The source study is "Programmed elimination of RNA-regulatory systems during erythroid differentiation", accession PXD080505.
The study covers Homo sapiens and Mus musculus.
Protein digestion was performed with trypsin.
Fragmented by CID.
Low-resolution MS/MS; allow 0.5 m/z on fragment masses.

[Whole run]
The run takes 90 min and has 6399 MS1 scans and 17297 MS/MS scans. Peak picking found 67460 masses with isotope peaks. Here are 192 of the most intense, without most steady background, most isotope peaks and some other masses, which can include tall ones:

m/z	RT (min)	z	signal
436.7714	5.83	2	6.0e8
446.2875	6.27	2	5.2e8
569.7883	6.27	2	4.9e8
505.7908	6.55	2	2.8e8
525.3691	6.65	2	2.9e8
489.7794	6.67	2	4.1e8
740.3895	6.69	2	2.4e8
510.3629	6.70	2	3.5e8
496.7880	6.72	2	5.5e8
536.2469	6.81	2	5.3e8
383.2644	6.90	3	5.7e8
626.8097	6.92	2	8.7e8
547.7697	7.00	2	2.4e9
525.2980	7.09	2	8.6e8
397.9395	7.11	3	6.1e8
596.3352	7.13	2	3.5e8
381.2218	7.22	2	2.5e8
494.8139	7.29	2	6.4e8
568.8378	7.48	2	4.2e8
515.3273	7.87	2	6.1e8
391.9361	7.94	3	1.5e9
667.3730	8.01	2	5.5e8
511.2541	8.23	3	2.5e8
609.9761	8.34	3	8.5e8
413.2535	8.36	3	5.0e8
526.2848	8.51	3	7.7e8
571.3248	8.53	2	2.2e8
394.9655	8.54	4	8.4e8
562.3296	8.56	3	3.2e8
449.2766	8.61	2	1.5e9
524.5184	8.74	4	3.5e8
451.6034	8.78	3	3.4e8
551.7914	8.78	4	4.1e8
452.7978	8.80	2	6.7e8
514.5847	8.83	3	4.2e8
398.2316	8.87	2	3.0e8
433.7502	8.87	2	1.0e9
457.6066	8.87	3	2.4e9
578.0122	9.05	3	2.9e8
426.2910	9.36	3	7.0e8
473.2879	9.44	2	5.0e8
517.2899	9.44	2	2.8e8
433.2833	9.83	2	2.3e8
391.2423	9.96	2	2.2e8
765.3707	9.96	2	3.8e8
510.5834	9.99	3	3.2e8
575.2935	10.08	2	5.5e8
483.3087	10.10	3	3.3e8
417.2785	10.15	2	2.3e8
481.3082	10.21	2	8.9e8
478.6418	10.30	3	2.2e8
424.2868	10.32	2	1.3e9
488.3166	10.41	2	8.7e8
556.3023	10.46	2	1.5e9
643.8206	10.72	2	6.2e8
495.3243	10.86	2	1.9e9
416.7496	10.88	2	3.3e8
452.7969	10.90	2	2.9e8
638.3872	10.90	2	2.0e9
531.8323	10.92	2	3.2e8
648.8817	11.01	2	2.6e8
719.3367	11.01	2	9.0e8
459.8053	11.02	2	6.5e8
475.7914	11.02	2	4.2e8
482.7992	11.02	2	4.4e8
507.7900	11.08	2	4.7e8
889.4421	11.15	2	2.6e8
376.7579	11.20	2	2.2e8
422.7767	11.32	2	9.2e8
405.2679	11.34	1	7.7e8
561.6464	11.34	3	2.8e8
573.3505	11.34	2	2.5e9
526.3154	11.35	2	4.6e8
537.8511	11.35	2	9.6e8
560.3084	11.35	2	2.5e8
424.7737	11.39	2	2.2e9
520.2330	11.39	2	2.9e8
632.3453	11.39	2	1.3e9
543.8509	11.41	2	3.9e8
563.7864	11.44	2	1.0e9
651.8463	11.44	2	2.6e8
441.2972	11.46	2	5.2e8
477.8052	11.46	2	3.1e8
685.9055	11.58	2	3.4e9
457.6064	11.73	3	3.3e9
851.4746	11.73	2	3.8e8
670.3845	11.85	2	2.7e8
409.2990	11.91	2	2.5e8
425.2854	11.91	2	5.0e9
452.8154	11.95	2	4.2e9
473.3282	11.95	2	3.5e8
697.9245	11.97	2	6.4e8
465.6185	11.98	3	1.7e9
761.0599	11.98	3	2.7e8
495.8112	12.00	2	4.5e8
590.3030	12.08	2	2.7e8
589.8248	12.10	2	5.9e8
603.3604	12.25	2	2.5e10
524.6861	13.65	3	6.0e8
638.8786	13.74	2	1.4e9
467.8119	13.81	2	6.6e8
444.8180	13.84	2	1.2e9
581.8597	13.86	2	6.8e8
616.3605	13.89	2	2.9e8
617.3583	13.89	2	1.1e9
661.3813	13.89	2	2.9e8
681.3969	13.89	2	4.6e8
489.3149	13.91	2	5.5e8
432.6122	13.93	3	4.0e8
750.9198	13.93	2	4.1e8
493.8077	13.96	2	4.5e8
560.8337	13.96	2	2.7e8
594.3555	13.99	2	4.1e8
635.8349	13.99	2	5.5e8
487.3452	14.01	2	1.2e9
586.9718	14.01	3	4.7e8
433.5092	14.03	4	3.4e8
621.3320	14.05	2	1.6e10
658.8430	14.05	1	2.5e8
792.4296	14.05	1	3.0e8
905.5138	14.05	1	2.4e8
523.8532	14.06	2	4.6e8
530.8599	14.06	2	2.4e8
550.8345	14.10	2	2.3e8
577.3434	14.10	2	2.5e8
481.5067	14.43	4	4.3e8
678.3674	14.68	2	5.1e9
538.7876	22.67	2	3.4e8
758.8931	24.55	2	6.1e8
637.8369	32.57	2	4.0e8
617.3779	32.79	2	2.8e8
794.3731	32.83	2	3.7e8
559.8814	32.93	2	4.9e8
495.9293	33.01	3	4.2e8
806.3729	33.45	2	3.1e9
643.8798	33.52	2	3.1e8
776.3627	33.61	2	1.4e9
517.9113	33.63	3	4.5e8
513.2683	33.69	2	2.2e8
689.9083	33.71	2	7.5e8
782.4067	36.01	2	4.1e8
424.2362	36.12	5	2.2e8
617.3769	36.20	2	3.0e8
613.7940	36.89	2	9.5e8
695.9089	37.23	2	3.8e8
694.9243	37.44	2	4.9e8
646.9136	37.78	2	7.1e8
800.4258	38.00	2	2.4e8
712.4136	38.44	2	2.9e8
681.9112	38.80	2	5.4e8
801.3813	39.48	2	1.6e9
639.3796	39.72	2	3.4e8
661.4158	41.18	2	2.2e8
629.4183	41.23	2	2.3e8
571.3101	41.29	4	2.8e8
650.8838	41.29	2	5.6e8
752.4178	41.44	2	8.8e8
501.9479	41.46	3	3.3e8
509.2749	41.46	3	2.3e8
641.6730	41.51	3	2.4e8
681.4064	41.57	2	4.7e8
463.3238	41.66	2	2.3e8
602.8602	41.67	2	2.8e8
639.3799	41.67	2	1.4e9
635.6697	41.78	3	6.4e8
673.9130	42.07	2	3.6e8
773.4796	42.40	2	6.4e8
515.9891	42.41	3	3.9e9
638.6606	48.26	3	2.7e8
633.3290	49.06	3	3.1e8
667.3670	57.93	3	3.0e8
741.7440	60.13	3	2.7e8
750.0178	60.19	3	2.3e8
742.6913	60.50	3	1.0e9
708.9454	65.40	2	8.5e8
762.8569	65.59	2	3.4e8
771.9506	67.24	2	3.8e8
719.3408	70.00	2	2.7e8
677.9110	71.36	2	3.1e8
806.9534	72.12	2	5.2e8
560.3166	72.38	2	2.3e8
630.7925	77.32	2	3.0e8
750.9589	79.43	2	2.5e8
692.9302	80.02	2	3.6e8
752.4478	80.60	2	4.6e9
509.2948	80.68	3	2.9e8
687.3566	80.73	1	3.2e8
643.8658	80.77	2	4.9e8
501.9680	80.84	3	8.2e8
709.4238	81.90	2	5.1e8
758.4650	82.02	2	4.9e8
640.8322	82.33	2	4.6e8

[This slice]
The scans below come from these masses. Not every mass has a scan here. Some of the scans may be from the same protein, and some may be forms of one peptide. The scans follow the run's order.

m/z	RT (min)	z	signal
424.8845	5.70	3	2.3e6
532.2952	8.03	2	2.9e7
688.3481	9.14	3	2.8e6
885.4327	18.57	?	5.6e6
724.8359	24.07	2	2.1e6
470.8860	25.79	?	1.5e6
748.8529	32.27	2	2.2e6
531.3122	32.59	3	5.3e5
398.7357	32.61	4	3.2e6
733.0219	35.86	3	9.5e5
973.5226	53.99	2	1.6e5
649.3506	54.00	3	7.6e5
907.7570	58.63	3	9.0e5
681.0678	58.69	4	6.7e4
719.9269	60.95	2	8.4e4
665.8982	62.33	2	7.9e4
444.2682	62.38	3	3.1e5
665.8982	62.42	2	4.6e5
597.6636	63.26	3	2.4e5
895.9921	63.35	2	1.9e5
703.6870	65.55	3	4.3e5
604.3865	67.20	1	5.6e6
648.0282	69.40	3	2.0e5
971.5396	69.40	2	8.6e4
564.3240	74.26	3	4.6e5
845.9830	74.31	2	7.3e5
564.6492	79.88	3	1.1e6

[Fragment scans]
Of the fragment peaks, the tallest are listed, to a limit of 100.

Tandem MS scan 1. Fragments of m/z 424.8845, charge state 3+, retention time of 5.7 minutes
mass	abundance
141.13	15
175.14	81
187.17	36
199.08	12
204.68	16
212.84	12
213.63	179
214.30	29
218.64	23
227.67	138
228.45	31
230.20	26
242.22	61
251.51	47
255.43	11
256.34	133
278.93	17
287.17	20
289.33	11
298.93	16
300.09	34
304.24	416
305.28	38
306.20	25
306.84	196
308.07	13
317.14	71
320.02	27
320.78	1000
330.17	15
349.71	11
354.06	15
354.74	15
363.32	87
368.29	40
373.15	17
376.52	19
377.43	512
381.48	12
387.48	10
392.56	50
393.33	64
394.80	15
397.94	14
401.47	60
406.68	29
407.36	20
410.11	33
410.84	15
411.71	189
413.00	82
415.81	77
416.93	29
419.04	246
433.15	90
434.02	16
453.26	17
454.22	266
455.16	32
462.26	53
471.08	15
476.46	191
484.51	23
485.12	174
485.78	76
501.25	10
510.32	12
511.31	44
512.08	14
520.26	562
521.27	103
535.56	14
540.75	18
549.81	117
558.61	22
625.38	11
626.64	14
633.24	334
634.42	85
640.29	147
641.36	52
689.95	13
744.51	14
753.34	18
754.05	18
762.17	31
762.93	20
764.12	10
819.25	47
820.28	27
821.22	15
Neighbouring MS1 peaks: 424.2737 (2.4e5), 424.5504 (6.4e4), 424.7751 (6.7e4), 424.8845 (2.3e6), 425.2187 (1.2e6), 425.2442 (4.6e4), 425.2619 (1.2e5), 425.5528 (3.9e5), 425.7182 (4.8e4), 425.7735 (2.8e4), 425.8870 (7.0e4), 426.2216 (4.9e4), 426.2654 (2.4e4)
Sequences that fit:
1) [TMT6plex]-SHGELSEER [99%]
Assigned peaks: 175.14 -> y1 | 227.67 -> b2²⁺ | 256.34 -> b3²⁺ | 304.24 -> y2 | 320.78 -> b4²⁺ | 377.43 -> b5²⁺ | 410.11 -> y7²⁺ | 411.71 -> b6-H2O²⁺ | 419.04 -> parent-H2O³⁺ | 433.15 -> y3 | 434.02 -> y3 M+1 | 454.22 -> b2 | 455.16 -> b2 M+1 | 476.46 -> b7-H2O²⁺ | 485.12 -> b7²⁺ | 511.31 -> b3 | 520.26 -> y4 | 521.27 -> y4 M+1 | 549.81 -> b8²⁺ | 633.24 -> y5 | 634.42 -> y5 M+1 | 640.29 -> b4 | 641.36 -> b4 M+1 | 819.25 -> y7 | 820.28 -> y7 M+1

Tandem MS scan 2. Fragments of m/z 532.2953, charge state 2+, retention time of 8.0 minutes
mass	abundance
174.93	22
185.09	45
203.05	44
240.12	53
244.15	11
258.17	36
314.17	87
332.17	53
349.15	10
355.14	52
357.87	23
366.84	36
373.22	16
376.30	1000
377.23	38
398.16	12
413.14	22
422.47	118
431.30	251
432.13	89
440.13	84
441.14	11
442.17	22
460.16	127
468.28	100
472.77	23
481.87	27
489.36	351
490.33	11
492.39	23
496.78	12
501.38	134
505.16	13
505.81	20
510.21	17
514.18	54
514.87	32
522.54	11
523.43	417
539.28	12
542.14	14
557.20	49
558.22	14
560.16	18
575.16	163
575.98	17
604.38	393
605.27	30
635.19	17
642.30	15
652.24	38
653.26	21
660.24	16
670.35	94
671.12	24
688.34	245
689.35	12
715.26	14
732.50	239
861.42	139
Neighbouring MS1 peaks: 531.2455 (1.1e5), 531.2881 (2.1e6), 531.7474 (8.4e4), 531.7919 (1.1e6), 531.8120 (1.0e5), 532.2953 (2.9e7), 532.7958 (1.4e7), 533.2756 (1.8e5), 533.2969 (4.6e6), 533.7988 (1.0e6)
Sequences that fit:
1) TTEQDLK[TMT6plex] [99%]
Assigned peaks: 185.09 -> b2-H2O | 203.05 -> b2 | 314.17 -> b3-H2O | 332.17 -> b3 | 366.84 -> y4²⁺ | 376.30 -> y1 | 377.23 -> y1 M+1 | 422.47 -> y5-H2O²⁺ | 431.30 -> y5²⁺ | 442.17 -> b4-H2O | 460.16 -> b4 | 481.87 -> y6²⁺ | 489.36 -> y2 | 490.33 -> y2 M+1 | 523.43 -> parent-H2O²⁺ | 557.20 -> b5-H2O | 575.16 -> b5 | 575.98 -> b5 M+1 | 604.38 -> y3 | 605.27 -> y3 M+1 | 670.35 -> b6-H2O | 688.34 -> b6 | 689.35 -> b6 M+1 | 732.50 -> y4 | 861.42 -> y5

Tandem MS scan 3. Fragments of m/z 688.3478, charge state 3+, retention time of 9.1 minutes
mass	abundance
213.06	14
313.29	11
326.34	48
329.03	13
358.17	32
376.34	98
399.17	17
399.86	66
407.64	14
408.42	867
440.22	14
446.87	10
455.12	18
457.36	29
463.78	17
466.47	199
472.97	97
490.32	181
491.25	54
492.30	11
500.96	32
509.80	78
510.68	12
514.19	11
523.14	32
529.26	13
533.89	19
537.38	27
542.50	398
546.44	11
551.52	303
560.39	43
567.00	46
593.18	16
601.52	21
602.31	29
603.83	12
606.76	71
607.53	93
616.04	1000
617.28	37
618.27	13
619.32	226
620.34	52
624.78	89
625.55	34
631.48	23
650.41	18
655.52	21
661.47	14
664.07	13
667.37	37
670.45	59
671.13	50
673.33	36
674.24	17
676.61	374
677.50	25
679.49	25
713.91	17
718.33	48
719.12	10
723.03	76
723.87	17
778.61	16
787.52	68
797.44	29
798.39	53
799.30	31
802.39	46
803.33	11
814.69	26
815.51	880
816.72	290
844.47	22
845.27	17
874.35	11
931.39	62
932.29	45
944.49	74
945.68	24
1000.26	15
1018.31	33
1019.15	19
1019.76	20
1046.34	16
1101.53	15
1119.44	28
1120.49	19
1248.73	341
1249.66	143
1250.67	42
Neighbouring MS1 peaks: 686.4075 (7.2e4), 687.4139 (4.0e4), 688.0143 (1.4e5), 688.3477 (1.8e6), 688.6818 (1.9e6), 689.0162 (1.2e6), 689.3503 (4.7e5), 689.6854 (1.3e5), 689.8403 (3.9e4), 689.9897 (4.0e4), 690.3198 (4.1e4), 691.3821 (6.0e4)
Sequences that fit:
1) [TMT6plex]-QSGDGQESTEPVENK[TMT6plex] [99%]
Assigned peaks: 376.34 -> y1 | 408.42 -> y5²⁺ | 457.36 -> b7-H2O²⁺ | 466.47 -> b7²⁺ | 472.97 -> y6²⁺ | 490.32 -> y2 | 491.25 -> y2 M+1 | 509.80 -> b8²⁺ | 551.52 -> b9-H2O²⁺ | 560.39 -> b9²⁺ | 567.00 -> y8²⁺ | 602.31 -> y3-NH3 | 616.04 -> b10-H2O²⁺ | 619.32 -> y3 | 620.34 -> y3 M+1 | 624.78 -> b10²⁺ | 631.48 -> y9²⁺ | 673.33 -> b11²⁺ | 723.03 -> b12²⁺ | 787.52 -> b13²⁺ | 797.44 -> y5-H2O | 802.39 -> b6 | 803.33 -> b6 M+1 | 815.51 -> y5 | 931.39 -> b7 | 932.29 -> b7 M+1 | 944.49 -> y6 | 945.68 -> y6 M+1 | 1018.31 -> b8 | 1019.15 -> b8 M+1 | 1119.44 -> b9 | 1120.49 -> b9 M+1 | 1248.73 -> b10 | 1249.66 -> b10 M+1

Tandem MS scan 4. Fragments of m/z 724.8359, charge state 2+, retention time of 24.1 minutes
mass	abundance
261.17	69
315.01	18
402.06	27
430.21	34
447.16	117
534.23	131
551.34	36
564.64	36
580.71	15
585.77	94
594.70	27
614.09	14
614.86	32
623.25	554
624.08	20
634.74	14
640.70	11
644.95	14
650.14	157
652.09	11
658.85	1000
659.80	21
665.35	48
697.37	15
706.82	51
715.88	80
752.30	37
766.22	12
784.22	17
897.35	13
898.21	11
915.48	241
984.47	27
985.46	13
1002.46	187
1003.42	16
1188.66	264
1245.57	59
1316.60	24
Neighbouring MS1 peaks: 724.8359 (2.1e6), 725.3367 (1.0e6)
Sequences that fit:
1) [TMT6plex]-SAYNSYSWGAN [99%]
Assigned peaks: 261.17 -> y3 | 430.21 -> y4-NH3 | 447.16 -> y4 | 534.23 -> y5 | 551.34 -> b3 | 665.35 -> b4 | 715.88 -> parent-H2O²⁺ | 752.30 -> b5 | 915.48 -> b6 | 984.47 -> b7-H2O | 1002.46 -> b7 | 1003.42 -> b7 M+1 | 1188.66 -> b8 | 1245.57 -> b9 | 1316.60 -> b10

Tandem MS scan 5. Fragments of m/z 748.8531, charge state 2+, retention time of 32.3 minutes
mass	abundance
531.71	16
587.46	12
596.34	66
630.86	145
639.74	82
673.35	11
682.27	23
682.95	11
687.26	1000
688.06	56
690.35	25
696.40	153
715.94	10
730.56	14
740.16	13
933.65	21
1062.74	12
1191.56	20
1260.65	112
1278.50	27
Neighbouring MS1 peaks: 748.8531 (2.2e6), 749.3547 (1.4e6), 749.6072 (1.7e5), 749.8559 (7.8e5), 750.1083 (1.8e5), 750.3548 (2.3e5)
Sequences that fit:
1) [TMT6plex]-TDMIDQEESIS [90%]
Assigned peaks: 690.35 -> b4 | 933.65 -> b6 | 1191.56 -> b8 | 1260.65 -> b9-H2O | 1278.50 -> b9

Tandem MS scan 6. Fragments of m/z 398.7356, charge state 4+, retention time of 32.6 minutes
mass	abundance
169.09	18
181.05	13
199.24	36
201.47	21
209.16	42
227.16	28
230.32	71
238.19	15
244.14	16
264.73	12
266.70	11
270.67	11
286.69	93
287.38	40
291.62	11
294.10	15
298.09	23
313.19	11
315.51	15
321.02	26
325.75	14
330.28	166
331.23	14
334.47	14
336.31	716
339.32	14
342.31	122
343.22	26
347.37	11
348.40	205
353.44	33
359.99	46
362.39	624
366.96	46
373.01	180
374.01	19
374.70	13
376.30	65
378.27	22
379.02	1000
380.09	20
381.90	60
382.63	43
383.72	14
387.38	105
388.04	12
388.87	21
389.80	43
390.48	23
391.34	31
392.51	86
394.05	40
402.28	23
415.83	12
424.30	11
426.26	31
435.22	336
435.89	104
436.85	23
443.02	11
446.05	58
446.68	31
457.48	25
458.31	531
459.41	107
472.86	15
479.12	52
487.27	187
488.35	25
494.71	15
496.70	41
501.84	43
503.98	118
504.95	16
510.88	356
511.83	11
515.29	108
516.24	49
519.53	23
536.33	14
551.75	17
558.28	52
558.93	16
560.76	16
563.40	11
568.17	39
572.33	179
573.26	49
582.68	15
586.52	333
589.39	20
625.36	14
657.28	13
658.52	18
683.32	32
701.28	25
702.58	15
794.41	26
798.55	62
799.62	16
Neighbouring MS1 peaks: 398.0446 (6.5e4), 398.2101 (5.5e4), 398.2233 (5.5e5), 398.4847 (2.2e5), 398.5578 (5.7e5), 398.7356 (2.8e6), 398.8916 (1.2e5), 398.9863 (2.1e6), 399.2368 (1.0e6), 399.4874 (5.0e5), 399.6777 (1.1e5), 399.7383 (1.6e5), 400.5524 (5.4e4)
Sequences that fit:
1) [TMT6plex]-LDGAHAPELT[Dehydrated]K[TMT6plex] [90%]
Assigned peaks: 286.69 -> y3²⁺ | 336.31 -> y7³⁺ | 362.39 -> b5²⁺ | 376.30 -> y1 | 379.02 -> y9³⁺ | 435.22 -> y6²⁺ | 458.31 -> b2 | 487.27 -> a3 | 503.98 -> y7²⁺ | 510.88 -> b8²⁺ | 515.29 -> b3 | 516.24 -> b3 M+1 | 572.33 -> y3 | 573.26 -> y3 M+1 | 586.52 -> b4 | 794.41 -> b6 | 798.55 -> y5 | 799.62 -> y5 M+1

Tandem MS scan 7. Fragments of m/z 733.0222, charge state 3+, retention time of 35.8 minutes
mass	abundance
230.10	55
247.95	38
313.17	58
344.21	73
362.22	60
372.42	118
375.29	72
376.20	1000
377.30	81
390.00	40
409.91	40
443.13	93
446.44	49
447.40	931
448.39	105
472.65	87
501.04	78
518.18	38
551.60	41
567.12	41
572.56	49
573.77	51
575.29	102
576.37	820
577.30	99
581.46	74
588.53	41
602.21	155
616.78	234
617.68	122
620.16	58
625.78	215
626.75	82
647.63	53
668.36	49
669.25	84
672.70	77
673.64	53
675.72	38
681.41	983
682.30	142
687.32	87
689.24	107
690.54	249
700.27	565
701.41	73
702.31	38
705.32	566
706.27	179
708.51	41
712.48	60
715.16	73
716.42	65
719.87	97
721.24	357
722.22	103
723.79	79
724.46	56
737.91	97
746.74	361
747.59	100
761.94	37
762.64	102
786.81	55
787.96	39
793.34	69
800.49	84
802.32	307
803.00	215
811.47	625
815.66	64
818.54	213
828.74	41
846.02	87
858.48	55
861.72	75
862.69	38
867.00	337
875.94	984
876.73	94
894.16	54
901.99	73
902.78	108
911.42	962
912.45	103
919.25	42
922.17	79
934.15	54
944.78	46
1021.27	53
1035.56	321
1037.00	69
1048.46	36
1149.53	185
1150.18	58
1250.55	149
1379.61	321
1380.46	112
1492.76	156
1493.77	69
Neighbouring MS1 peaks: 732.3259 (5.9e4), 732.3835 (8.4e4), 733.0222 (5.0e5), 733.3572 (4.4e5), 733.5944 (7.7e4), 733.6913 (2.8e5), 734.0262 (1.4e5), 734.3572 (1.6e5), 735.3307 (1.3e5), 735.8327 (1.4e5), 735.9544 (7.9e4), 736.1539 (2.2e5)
Sequences that fit:
1) [TMT6plex]-EENC[Carbamidomethyl]C[Carbamidomethyl]LNTELEEAK[TMT6plex] [99%]
Assigned peaks: 376.20 -> y1 | 377.30 -> y1 M+1 | 409.91 -> y5²⁺ | 447.40 -> y2 | 448.39 -> y2 M+1 | 575.29 -> b7²⁺ | 576.37 -> y3 | 577.30 -> y3 M+1 | 602.21 -> b3 | 616.78 -> b8-H2O²⁺ | 625.78 -> b8²⁺ | 681.41 -> b9-H2O²⁺ | 687.32 -> y4-H2O | 690.54 -> b9²⁺ | 705.32 -> y4 | 706.27 -> y4 M+1 | 737.91 -> b10-H2O²⁺ | 746.74 -> b10²⁺ | 800.49 -> y5-H2O | 802.32 -> b11-H2O²⁺ | 811.47 -> b11²⁺ | 818.54 -> y5 | 867.00 -> b12-H2O²⁺ | 875.94 -> b12²⁺ | 911.42 -> b13²⁺ | 1035.56 -> b6 | 1149.53 -> b7 | 1250.55 -> b8 | 1379.61 -> b9 | 1380.46 -> b9 M+1 | 1492.76 -> b10 | 1493.77 -> b10 M+1

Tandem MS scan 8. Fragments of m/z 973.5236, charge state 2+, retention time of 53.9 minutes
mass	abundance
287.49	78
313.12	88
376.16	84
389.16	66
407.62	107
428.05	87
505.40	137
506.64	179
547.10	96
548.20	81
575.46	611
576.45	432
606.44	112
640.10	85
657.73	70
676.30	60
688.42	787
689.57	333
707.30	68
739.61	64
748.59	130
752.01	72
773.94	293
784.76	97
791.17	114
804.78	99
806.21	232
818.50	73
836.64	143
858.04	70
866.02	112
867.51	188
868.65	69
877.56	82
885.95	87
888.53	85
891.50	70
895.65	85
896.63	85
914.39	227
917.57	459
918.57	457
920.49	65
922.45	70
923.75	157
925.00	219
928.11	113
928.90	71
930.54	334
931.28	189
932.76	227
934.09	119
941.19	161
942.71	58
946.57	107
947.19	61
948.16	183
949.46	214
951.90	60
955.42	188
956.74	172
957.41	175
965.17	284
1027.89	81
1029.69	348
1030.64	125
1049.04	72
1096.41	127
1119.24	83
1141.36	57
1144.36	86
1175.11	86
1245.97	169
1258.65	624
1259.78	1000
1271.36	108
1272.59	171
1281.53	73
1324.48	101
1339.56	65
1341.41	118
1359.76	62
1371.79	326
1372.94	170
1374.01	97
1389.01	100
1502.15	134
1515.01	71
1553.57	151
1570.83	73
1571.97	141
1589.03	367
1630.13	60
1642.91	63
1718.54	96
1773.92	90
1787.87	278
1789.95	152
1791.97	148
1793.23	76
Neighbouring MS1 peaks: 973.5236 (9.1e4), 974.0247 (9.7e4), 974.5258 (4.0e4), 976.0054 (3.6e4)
Sequences that fit:
1) [TMT6plex]-ESELPEDLEVAEK[TMT6plex] [99%]
Assigned peaks: 376.16 -> y1 | 505.40 -> y2 | 575.46 -> b3 | 688.42 -> b4 | 689.57 -> b4 M+1 | 914.39 -> b6 | 917.57 -> y6 | 1029.69 -> b7 | 1030.64 -> b7 M+1 | 1258.65 -> y9 | 1371.79 -> y10 | 1372.94 -> y10 M+1

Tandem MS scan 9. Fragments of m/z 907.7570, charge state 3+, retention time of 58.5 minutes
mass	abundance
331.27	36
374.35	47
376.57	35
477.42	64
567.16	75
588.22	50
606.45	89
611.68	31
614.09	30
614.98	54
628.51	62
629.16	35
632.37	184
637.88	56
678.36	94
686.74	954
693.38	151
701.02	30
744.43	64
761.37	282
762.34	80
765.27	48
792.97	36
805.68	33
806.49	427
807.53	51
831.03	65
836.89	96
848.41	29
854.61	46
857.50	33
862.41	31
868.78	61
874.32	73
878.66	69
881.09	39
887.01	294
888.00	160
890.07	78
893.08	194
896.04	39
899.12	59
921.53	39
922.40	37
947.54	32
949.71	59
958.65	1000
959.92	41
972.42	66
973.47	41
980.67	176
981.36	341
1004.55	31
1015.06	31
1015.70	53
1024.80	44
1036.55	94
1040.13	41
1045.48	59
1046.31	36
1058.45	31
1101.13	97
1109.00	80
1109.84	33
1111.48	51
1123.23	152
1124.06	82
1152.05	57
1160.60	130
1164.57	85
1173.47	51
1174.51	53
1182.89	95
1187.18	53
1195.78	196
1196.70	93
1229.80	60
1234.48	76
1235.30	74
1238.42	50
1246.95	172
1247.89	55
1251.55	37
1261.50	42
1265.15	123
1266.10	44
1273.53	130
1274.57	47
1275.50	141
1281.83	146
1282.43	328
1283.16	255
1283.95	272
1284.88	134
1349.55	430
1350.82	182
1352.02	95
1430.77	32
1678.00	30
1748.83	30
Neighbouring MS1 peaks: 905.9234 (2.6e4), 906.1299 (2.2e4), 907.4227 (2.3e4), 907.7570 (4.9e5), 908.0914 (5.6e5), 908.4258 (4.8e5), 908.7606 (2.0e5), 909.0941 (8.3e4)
Sequences that fit:
1) [TMT6plex]-TATEEWGTEDWNEDLSETK[TMT6plex] + a sodium ion in place of a proton (+21.982 Da) (site open) [90%]
Assigned peaks: 331.27 -> b1 | 374.35 -> a2 | 477.42 -> y2 | 606.45 -> y3 | 632.37 -> b4 | 686.74 -> y9²⁺ | 693.38 -> y4 | 761.37 -> b5 | 762.34 -> b5 M+1 | 806.49 -> y5 | 807.53 -> y5 M+1 | 921.53 -> y6 | 947.54 -> b6 | 958.65 -> b14²⁺ | 981.36 -> y14²⁺ | 1004.55 -> b7 | 1015.06 -> b15²⁺ | 1036.55 -> y15-H2O²⁺ | 1045.48 -> y15²⁺ | 1058.45 -> b16²⁺ | 1101.13 -> y16-H2O²⁺ | 1123.23 -> b17²⁺ | 1160.60 -> y17²⁺ | 1164.57 -> b18-H2O²⁺ | 1173.47 -> b18²⁺ | 1195.78 -> y18²⁺ | 1234.48 -> b9 | 1235.30 -> b9 M+1 | 1349.55 -> b10

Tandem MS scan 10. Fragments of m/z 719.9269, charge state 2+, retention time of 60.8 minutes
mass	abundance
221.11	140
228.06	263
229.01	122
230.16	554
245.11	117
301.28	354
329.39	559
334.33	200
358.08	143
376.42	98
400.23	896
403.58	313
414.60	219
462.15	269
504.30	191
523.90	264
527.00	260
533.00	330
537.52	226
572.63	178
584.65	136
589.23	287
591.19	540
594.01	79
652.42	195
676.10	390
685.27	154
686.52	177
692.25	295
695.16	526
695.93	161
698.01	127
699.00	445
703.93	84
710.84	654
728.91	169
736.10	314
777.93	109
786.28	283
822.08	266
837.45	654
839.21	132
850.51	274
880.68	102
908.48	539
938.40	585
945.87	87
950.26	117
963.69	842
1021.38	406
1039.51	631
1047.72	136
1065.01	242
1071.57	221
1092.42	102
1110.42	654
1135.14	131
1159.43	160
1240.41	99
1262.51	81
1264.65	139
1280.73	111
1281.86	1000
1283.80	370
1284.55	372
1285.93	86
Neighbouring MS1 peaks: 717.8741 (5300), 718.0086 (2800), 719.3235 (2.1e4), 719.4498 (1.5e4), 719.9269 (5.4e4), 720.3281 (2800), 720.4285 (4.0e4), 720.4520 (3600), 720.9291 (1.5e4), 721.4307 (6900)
Sequences that fit:
1) [TMT6plex]-VATTTFITLSR [99%]
Assigned peaks: 245.11 -> y2-NH3 | 301.28 -> a1 | 329.39 -> b1 | 358.08 -> y3-NH3 | 400.23 -> b2 | 589.23 -> y5 | 685.27 -> b5-H2O | 710.84 -> parent-H2O²⁺ | 736.10 -> y6 | 837.45 -> y7 | 850.51 -> b6 | 938.40 -> y8 | 963.69 -> b7 | 1039.51 -> y9 | 1110.42 -> y10 | 1264.65 -> b10

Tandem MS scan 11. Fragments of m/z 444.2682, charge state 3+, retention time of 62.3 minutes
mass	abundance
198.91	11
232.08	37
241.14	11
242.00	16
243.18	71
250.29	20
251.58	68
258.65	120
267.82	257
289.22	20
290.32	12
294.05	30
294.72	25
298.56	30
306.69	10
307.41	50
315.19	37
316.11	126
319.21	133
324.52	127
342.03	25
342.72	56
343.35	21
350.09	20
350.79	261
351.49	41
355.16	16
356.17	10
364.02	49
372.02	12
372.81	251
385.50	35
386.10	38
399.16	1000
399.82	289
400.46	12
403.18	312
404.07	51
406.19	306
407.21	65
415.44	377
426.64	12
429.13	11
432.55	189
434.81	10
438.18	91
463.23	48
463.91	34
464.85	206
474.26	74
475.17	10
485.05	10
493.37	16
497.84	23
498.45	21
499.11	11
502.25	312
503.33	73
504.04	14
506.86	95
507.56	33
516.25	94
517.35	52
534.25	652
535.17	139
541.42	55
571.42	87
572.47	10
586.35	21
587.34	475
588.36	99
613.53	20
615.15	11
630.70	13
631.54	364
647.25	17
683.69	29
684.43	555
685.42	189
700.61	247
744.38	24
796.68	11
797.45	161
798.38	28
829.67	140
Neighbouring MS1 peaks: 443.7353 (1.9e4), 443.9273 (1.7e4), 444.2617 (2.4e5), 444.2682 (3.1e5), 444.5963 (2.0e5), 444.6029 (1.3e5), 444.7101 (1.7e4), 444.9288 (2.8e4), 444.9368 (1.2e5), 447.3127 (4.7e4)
Sequences that fit:
1) [TMT6plex]-VLELIQSSGR [99%]
Assigned peaks: 232.08 -> y2 | 258.65 -> y5-H2O²⁺ | 267.82 -> y5²⁺ | 319.21 -> y3 | 324.52 -> y6²⁺ | 399.16 -> b5²⁺ | 406.19 -> y4 | 407.21 -> y4 M+1 | 502.25 -> y9²⁺ | 506.86 -> b7²⁺ | 516.25 -> y5-H2O | 534.25 -> y5 | 535.17 -> y5 M+1 | 571.42 -> b3 | 572.47 -> b3 M+1 | 684.43 -> b4 | 685.42 -> b4 M+1 | 797.45 -> b5 | 798.38 -> b5 M+1

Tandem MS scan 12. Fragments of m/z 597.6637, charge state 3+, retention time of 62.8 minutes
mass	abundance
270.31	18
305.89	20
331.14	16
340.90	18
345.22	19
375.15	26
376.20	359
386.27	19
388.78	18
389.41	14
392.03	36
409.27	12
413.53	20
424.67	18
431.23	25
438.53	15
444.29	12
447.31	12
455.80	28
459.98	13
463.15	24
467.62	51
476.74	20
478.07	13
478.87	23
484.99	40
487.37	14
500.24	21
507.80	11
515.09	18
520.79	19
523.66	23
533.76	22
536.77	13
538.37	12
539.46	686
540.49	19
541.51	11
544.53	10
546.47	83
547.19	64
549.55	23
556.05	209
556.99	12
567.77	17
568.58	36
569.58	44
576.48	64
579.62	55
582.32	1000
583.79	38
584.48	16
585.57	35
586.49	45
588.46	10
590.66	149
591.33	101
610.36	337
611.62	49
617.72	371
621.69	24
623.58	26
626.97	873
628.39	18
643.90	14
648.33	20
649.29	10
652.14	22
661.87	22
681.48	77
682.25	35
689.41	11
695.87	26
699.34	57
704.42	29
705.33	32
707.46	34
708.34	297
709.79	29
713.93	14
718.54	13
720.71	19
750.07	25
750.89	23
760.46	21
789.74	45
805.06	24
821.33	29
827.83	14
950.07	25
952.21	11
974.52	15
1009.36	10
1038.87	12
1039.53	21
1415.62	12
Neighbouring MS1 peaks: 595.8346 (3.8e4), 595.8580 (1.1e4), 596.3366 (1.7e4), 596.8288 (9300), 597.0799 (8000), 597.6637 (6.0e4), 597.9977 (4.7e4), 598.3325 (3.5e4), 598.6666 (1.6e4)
Sequences that fit:
1) [TMT6plex]-EMLTTFGTAAYK[TMT6plex] [99%]
Assigned peaks: 376.20 -> y1 | 476.74 -> b6²⁺ | 539.46 -> y2 | 540.49 -> y2 M+1 | 556.05 -> b8²⁺ | 582.32 -> b9-H2O²⁺ | 591.33 -> b9²⁺ | 610.36 -> y3 | 617.72 -> b10-H2O²⁺ | 626.97 -> b10²⁺ | 681.48 -> y4 | 704.42 -> b4 | 708.34 -> b11²⁺

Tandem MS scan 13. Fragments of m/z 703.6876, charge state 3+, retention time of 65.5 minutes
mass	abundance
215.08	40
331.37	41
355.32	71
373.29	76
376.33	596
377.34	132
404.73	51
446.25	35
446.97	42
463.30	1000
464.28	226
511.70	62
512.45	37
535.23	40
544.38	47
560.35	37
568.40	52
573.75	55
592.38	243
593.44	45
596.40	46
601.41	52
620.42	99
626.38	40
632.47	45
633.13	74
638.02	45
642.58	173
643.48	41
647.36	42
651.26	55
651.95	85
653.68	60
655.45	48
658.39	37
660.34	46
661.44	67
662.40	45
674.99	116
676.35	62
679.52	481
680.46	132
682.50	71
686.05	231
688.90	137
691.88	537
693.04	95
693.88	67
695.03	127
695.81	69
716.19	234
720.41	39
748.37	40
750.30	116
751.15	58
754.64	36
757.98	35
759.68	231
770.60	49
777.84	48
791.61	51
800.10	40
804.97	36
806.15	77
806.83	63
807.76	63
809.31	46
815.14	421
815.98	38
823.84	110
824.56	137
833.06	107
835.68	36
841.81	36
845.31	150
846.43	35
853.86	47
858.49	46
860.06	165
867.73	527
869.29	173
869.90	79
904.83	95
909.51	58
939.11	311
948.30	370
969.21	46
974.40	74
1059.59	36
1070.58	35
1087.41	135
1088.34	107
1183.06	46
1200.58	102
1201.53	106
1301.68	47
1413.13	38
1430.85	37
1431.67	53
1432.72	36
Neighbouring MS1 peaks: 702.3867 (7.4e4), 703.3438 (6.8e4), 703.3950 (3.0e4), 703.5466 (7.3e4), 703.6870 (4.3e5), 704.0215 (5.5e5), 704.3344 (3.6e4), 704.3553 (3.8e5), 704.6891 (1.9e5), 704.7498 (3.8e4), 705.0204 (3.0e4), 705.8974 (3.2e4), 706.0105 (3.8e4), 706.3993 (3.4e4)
Sequences that fit:
1) ITSAPDMEEILTESESK[TMT6plex] [99%]
Assigned peaks: 215.08 -> b2 | 373.29 -> b4 | 376.33 -> y1 | 377.34 -> y1 M+1 | 463.30 -> y2 | 464.28 -> y2 M+1 | 592.38 -> y3 | 593.44 -> y3 M+1 | 642.58 -> b12-H2O²⁺ | 661.44 -> y4-H2O | 679.52 -> y4 | 680.46 -> y4 M+1 | 716.19 -> b7 or b13²⁺ | 750.30 -> b14-H2O²⁺ | 759.68 -> b14²⁺ | 815.14 -> b15-H2O²⁺ | 823.84 -> b15²⁺ | 845.31 -> b8 | 846.43 -> b8 M+1 | 860.06 -> y13-H2O²⁺ | 867.73 -> b16²⁺ | 869.29 -> y13²⁺ | 904.83 -> y14²⁺ | 909.51 -> y6 | 939.11 -> y15-H2O²⁺ | 948.30 -> y15²⁺ | 974.40 -> b9 | 1087.41 -> b10 | 1088.34 -> b10 M+1 | 1200.58 -> b11 | 1301.68 -> b12 | 1430.85 -> b13

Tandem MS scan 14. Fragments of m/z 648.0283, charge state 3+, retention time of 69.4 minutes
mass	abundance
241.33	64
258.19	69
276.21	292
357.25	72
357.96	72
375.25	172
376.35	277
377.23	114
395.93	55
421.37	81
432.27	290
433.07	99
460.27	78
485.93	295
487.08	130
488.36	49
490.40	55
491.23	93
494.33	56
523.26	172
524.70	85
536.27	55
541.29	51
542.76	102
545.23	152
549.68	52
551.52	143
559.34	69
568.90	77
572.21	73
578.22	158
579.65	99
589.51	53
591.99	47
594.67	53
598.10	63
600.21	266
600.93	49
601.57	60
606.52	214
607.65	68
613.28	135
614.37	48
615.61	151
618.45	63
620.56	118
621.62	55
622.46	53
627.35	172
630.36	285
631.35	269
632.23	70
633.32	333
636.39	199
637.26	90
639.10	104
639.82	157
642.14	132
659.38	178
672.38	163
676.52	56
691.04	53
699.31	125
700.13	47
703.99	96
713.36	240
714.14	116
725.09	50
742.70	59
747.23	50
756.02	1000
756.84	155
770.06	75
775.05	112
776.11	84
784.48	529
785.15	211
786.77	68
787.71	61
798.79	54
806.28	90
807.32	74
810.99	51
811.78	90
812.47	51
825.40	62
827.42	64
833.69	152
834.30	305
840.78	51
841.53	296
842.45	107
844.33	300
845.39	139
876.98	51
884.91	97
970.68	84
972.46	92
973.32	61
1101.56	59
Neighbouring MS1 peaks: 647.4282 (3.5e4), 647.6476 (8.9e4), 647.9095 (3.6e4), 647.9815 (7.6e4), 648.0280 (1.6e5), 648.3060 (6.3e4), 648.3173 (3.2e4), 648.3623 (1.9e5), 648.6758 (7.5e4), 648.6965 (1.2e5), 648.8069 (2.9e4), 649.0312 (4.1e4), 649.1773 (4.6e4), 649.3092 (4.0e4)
Sequences that fit:
1) [TMT6plex]-WALLQEQGQNLGVTR [99%]
Assigned peaks: 258.19 -> y2-H2O | 276.21 -> y2 | 375.25 -> y3 | 432.27 -> y4 | 433.07 -> y4 M+1 | 545.23 -> y5 | 551.52 -> y10²⁺ | 615.61 -> y11²⁺ | 633.32 -> b9-H2O²⁺ | 659.38 -> y6 | 699.31 -> b10²⁺ | 713.36 -> b4 | 756.02 -> b11²⁺ | 784.48 -> b12²⁺ | 834.30 -> b13²⁺ | 841.53 -> b5 | 842.45 -> b5 M+1 | 844.33 -> y8 | 845.39 -> y8 M+1 | 970.68 -> b6 | 972.46 -> y9 | 973.32 -> y9 M+1 | 1101.56 -> y10

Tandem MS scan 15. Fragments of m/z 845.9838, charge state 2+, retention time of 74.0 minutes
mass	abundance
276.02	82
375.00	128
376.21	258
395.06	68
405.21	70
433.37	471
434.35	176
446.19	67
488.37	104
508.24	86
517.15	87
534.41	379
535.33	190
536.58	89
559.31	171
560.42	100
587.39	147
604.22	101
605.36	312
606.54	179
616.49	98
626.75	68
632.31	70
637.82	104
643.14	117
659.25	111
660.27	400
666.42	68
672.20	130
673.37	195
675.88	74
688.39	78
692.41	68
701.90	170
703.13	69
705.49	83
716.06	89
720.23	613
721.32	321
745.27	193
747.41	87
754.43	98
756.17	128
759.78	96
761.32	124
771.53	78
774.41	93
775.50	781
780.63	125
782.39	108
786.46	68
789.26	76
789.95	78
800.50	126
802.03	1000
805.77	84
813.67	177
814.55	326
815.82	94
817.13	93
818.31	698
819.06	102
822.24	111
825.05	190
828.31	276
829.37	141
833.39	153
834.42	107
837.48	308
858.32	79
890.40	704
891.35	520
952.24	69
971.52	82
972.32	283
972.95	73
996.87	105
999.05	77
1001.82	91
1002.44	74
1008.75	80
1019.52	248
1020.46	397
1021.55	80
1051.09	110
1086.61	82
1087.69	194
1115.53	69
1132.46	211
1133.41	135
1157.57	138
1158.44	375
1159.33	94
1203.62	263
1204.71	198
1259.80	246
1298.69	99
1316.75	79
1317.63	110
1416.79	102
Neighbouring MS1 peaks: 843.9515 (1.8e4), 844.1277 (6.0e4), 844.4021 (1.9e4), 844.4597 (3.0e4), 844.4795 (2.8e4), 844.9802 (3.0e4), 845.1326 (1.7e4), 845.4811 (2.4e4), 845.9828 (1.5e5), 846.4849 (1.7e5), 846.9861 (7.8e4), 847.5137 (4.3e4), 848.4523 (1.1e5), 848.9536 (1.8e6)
Sequences that fit:
1) FQVIAIEGLDATGK[TMT6plex] [99%]
Assigned peaks: 276.02 -> b2 | 375.00 -> b3 | 376.21 -> y1 | 433.37 -> y2 | 434.35 -> y2 M+1 | 488.37 -> b4 | 534.41 -> y3 | 559.31 -> b5 | 587.39 -> y4-H2O | 605.36 -> y4 | 672.20 -> b6 | 720.23 -> y5 | 721.32 -> y5 M+1 | 833.39 -> y6 | 834.42 -> y6 M+1 | 858.32 -> b8 | 890.40 -> y7 | 971.52 -> b9 | 1002.44 -> y8-NH3 | 1019.52 -> y8 | 1086.61 -> b10 | 1115.53 -> y9-NH3 | 1132.46 -> y9 | 1133.41 -> y9 M+1 | 1157.57 -> b11 | 1203.62 -> y10 | 1204.71 -> y10 M+1 | 1298.69 -> b13-NH3 or y11-H2O | 1316.75 -> y11

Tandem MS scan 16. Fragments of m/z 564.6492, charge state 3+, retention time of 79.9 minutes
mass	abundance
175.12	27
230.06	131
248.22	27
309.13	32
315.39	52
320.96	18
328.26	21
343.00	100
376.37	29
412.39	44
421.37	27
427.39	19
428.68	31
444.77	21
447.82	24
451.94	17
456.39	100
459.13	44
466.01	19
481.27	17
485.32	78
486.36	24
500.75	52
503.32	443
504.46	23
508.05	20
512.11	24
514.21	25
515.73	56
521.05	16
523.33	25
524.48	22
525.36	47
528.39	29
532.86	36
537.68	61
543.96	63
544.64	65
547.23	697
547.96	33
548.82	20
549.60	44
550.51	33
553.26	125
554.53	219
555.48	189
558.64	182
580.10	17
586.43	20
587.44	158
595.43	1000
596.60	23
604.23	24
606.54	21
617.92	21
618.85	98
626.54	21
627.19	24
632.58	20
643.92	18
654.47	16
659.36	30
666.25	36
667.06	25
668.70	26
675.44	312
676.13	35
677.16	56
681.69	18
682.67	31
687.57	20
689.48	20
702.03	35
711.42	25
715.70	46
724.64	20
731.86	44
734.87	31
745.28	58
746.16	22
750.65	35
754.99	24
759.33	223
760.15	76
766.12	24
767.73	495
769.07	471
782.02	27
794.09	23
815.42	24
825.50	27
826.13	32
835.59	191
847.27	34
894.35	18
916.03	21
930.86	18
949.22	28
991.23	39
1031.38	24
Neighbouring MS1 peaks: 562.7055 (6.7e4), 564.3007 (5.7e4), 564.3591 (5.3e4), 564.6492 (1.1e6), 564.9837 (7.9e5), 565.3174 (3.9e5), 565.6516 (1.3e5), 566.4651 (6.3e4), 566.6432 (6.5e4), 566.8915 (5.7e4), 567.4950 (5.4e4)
Sequences that fit:
1) [TMT6plex]-IIMPPSALDQLSR plus a sodium ion in place of a proton (+21.982 Da), site not determined [90%]
Assigned peaks: 175.12 -> y1 | 343.00 -> b4²⁺ or b1 | 456.39 -> b2 or y8²⁺ | 503.32 -> y4 | 504.46 -> y4 M+1 | 553.26 -> y10²⁺ | 558.64 -> parent-H2O³⁺ | 587.44 -> b3 | 595.43 -> b9²⁺ | 618.85 -> y11²⁺ | 675.44 -> y12²⁺ | 759.33 -> b12²⁺

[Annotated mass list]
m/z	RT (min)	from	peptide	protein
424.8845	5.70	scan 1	[TMT6plex]-SHGELSEER	Calcoco1
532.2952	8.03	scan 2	TTEQDLK[TMT6plex]	Tardbp
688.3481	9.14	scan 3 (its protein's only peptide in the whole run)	[TMT6plex]-QSGDGQESTEPVENK[TMT6plex]	Casc3 (rests on one peptide)
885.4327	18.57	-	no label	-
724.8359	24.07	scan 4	[TMT6plex]-SAYNSYSWGAN	Ubap2l
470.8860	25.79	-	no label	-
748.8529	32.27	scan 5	[TMT6plex]-TDMIDQEESIS	Tsnax
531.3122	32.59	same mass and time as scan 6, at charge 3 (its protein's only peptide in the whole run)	[TMT6plex]-LDGAHAPELT[Dehydrated]K[TMT6plex]	Glrx3 (rests on one peptide)
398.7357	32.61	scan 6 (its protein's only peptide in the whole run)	[TMT6plex]-LDGAHAPELT[Dehydrated]K[TMT6plex]	Glrx3 (rests on one peptide)
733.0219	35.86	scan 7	[TMT6plex]-EENC[Carbamidomethyl]C[Carbamidomethyl]LNTELEEAK[TMT6plex]	Calcoco1
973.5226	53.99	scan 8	[TMT6plex]-ESELPEDLEVAEK[TMT6plex]	Ubr2
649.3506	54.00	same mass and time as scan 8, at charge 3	[TMT6plex]-ESELPEDLEVAEK[TMT6plex]	Ubr2
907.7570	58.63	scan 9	[TMT6plex]-TATEEWGTEDWNEDLSETK[TMT6plex], carrying a sodium ion in place of a proton (+21.982 Da) at an undetermined site	Ubap2l
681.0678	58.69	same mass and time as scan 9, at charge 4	[TMT6plex]-TATEEWGTEDWNEDLSETK[TMT6plex] and a sodium ion in place of a proton (+21.982 Da), position not fixed by the fragments	Ubap2l
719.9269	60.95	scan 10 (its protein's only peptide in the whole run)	[TMT6plex]-VATTTFITLSR	Tango6 (rests on one peptide)
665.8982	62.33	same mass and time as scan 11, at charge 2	[TMT6plex]-VLELIQSSGR	Cmpk2
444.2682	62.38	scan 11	[TMT6plex]-VLELIQSSGR	Cmpk2
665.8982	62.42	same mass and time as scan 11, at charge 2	[TMT6plex]-VLELIQSSGR	Cmpk2
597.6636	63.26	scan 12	[TMT6plex]-EMLTTFGTAAYK[TMT6plex]	Ubr2
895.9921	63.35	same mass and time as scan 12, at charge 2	[TMT6plex]-EMLTTFGTAAYK[TMT6plex]	Ubr2
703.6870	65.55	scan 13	ITSAPDMEEILTESESK[TMT6plex]	Tsnax
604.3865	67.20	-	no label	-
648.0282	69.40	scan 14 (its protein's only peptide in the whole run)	[TMT6plex]-WALLQEQGQNLGVTR	KRT79 of Homo sapiens (or a close relative), a contaminant (rests on one peptide)
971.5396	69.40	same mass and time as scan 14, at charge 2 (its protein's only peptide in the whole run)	[TMT6plex]-WALLQEQGQNLGVTR	KRT79 of Homo sapiens (or a close relative), a contaminant (rests on one peptide)
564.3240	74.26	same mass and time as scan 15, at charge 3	FQVIAIEGLDATGK[TMT6plex]	Cmpk2
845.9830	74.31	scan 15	FQVIAIEGLDATGK[TMT6plex]	Cmpk2
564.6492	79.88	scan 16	[TMT6plex]-IIMPPSALDQLSR, carrying a sodium ion in place of a proton (+21.982 Da) at an undetermined site	Ufd1

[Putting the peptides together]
- Scans 1 and 7: 2 peptides of Calcium-binding and coiled-coil domain-containing protein 1 (Calcoco1, Q8CGU1). These scans cover residues 208-216 and 291-304 of its 691 residues.
- Scans 4 and 9: 2 peptides of Ubiquitin-associated protein 2-like (Ubap2l, Q80X50). These scans cover residues 259-277 and 1097-1107 of its 1107 residues.
- Scans 5 and 13: 2 peptides of Translin-associated protein X (Tsnax, Q9QZE7). These scans cover residues 77-93 and 280-290 of its 290 residues.
- Scans 8 and 12: 2 peptides of E3 ubiquitin-protein ligase UBR2 (Ubr2, Q6WKZ8). These scans cover residues 211-223 and 1303-1314 of its 1755 residues.
- Scans 11 and 15: 2 peptides of UMP-CMP kinase 2, mitochondrial (Cmpk2, Q3U5Q7). These scans cover residues 252-265 and 438-447 of its 447 residues.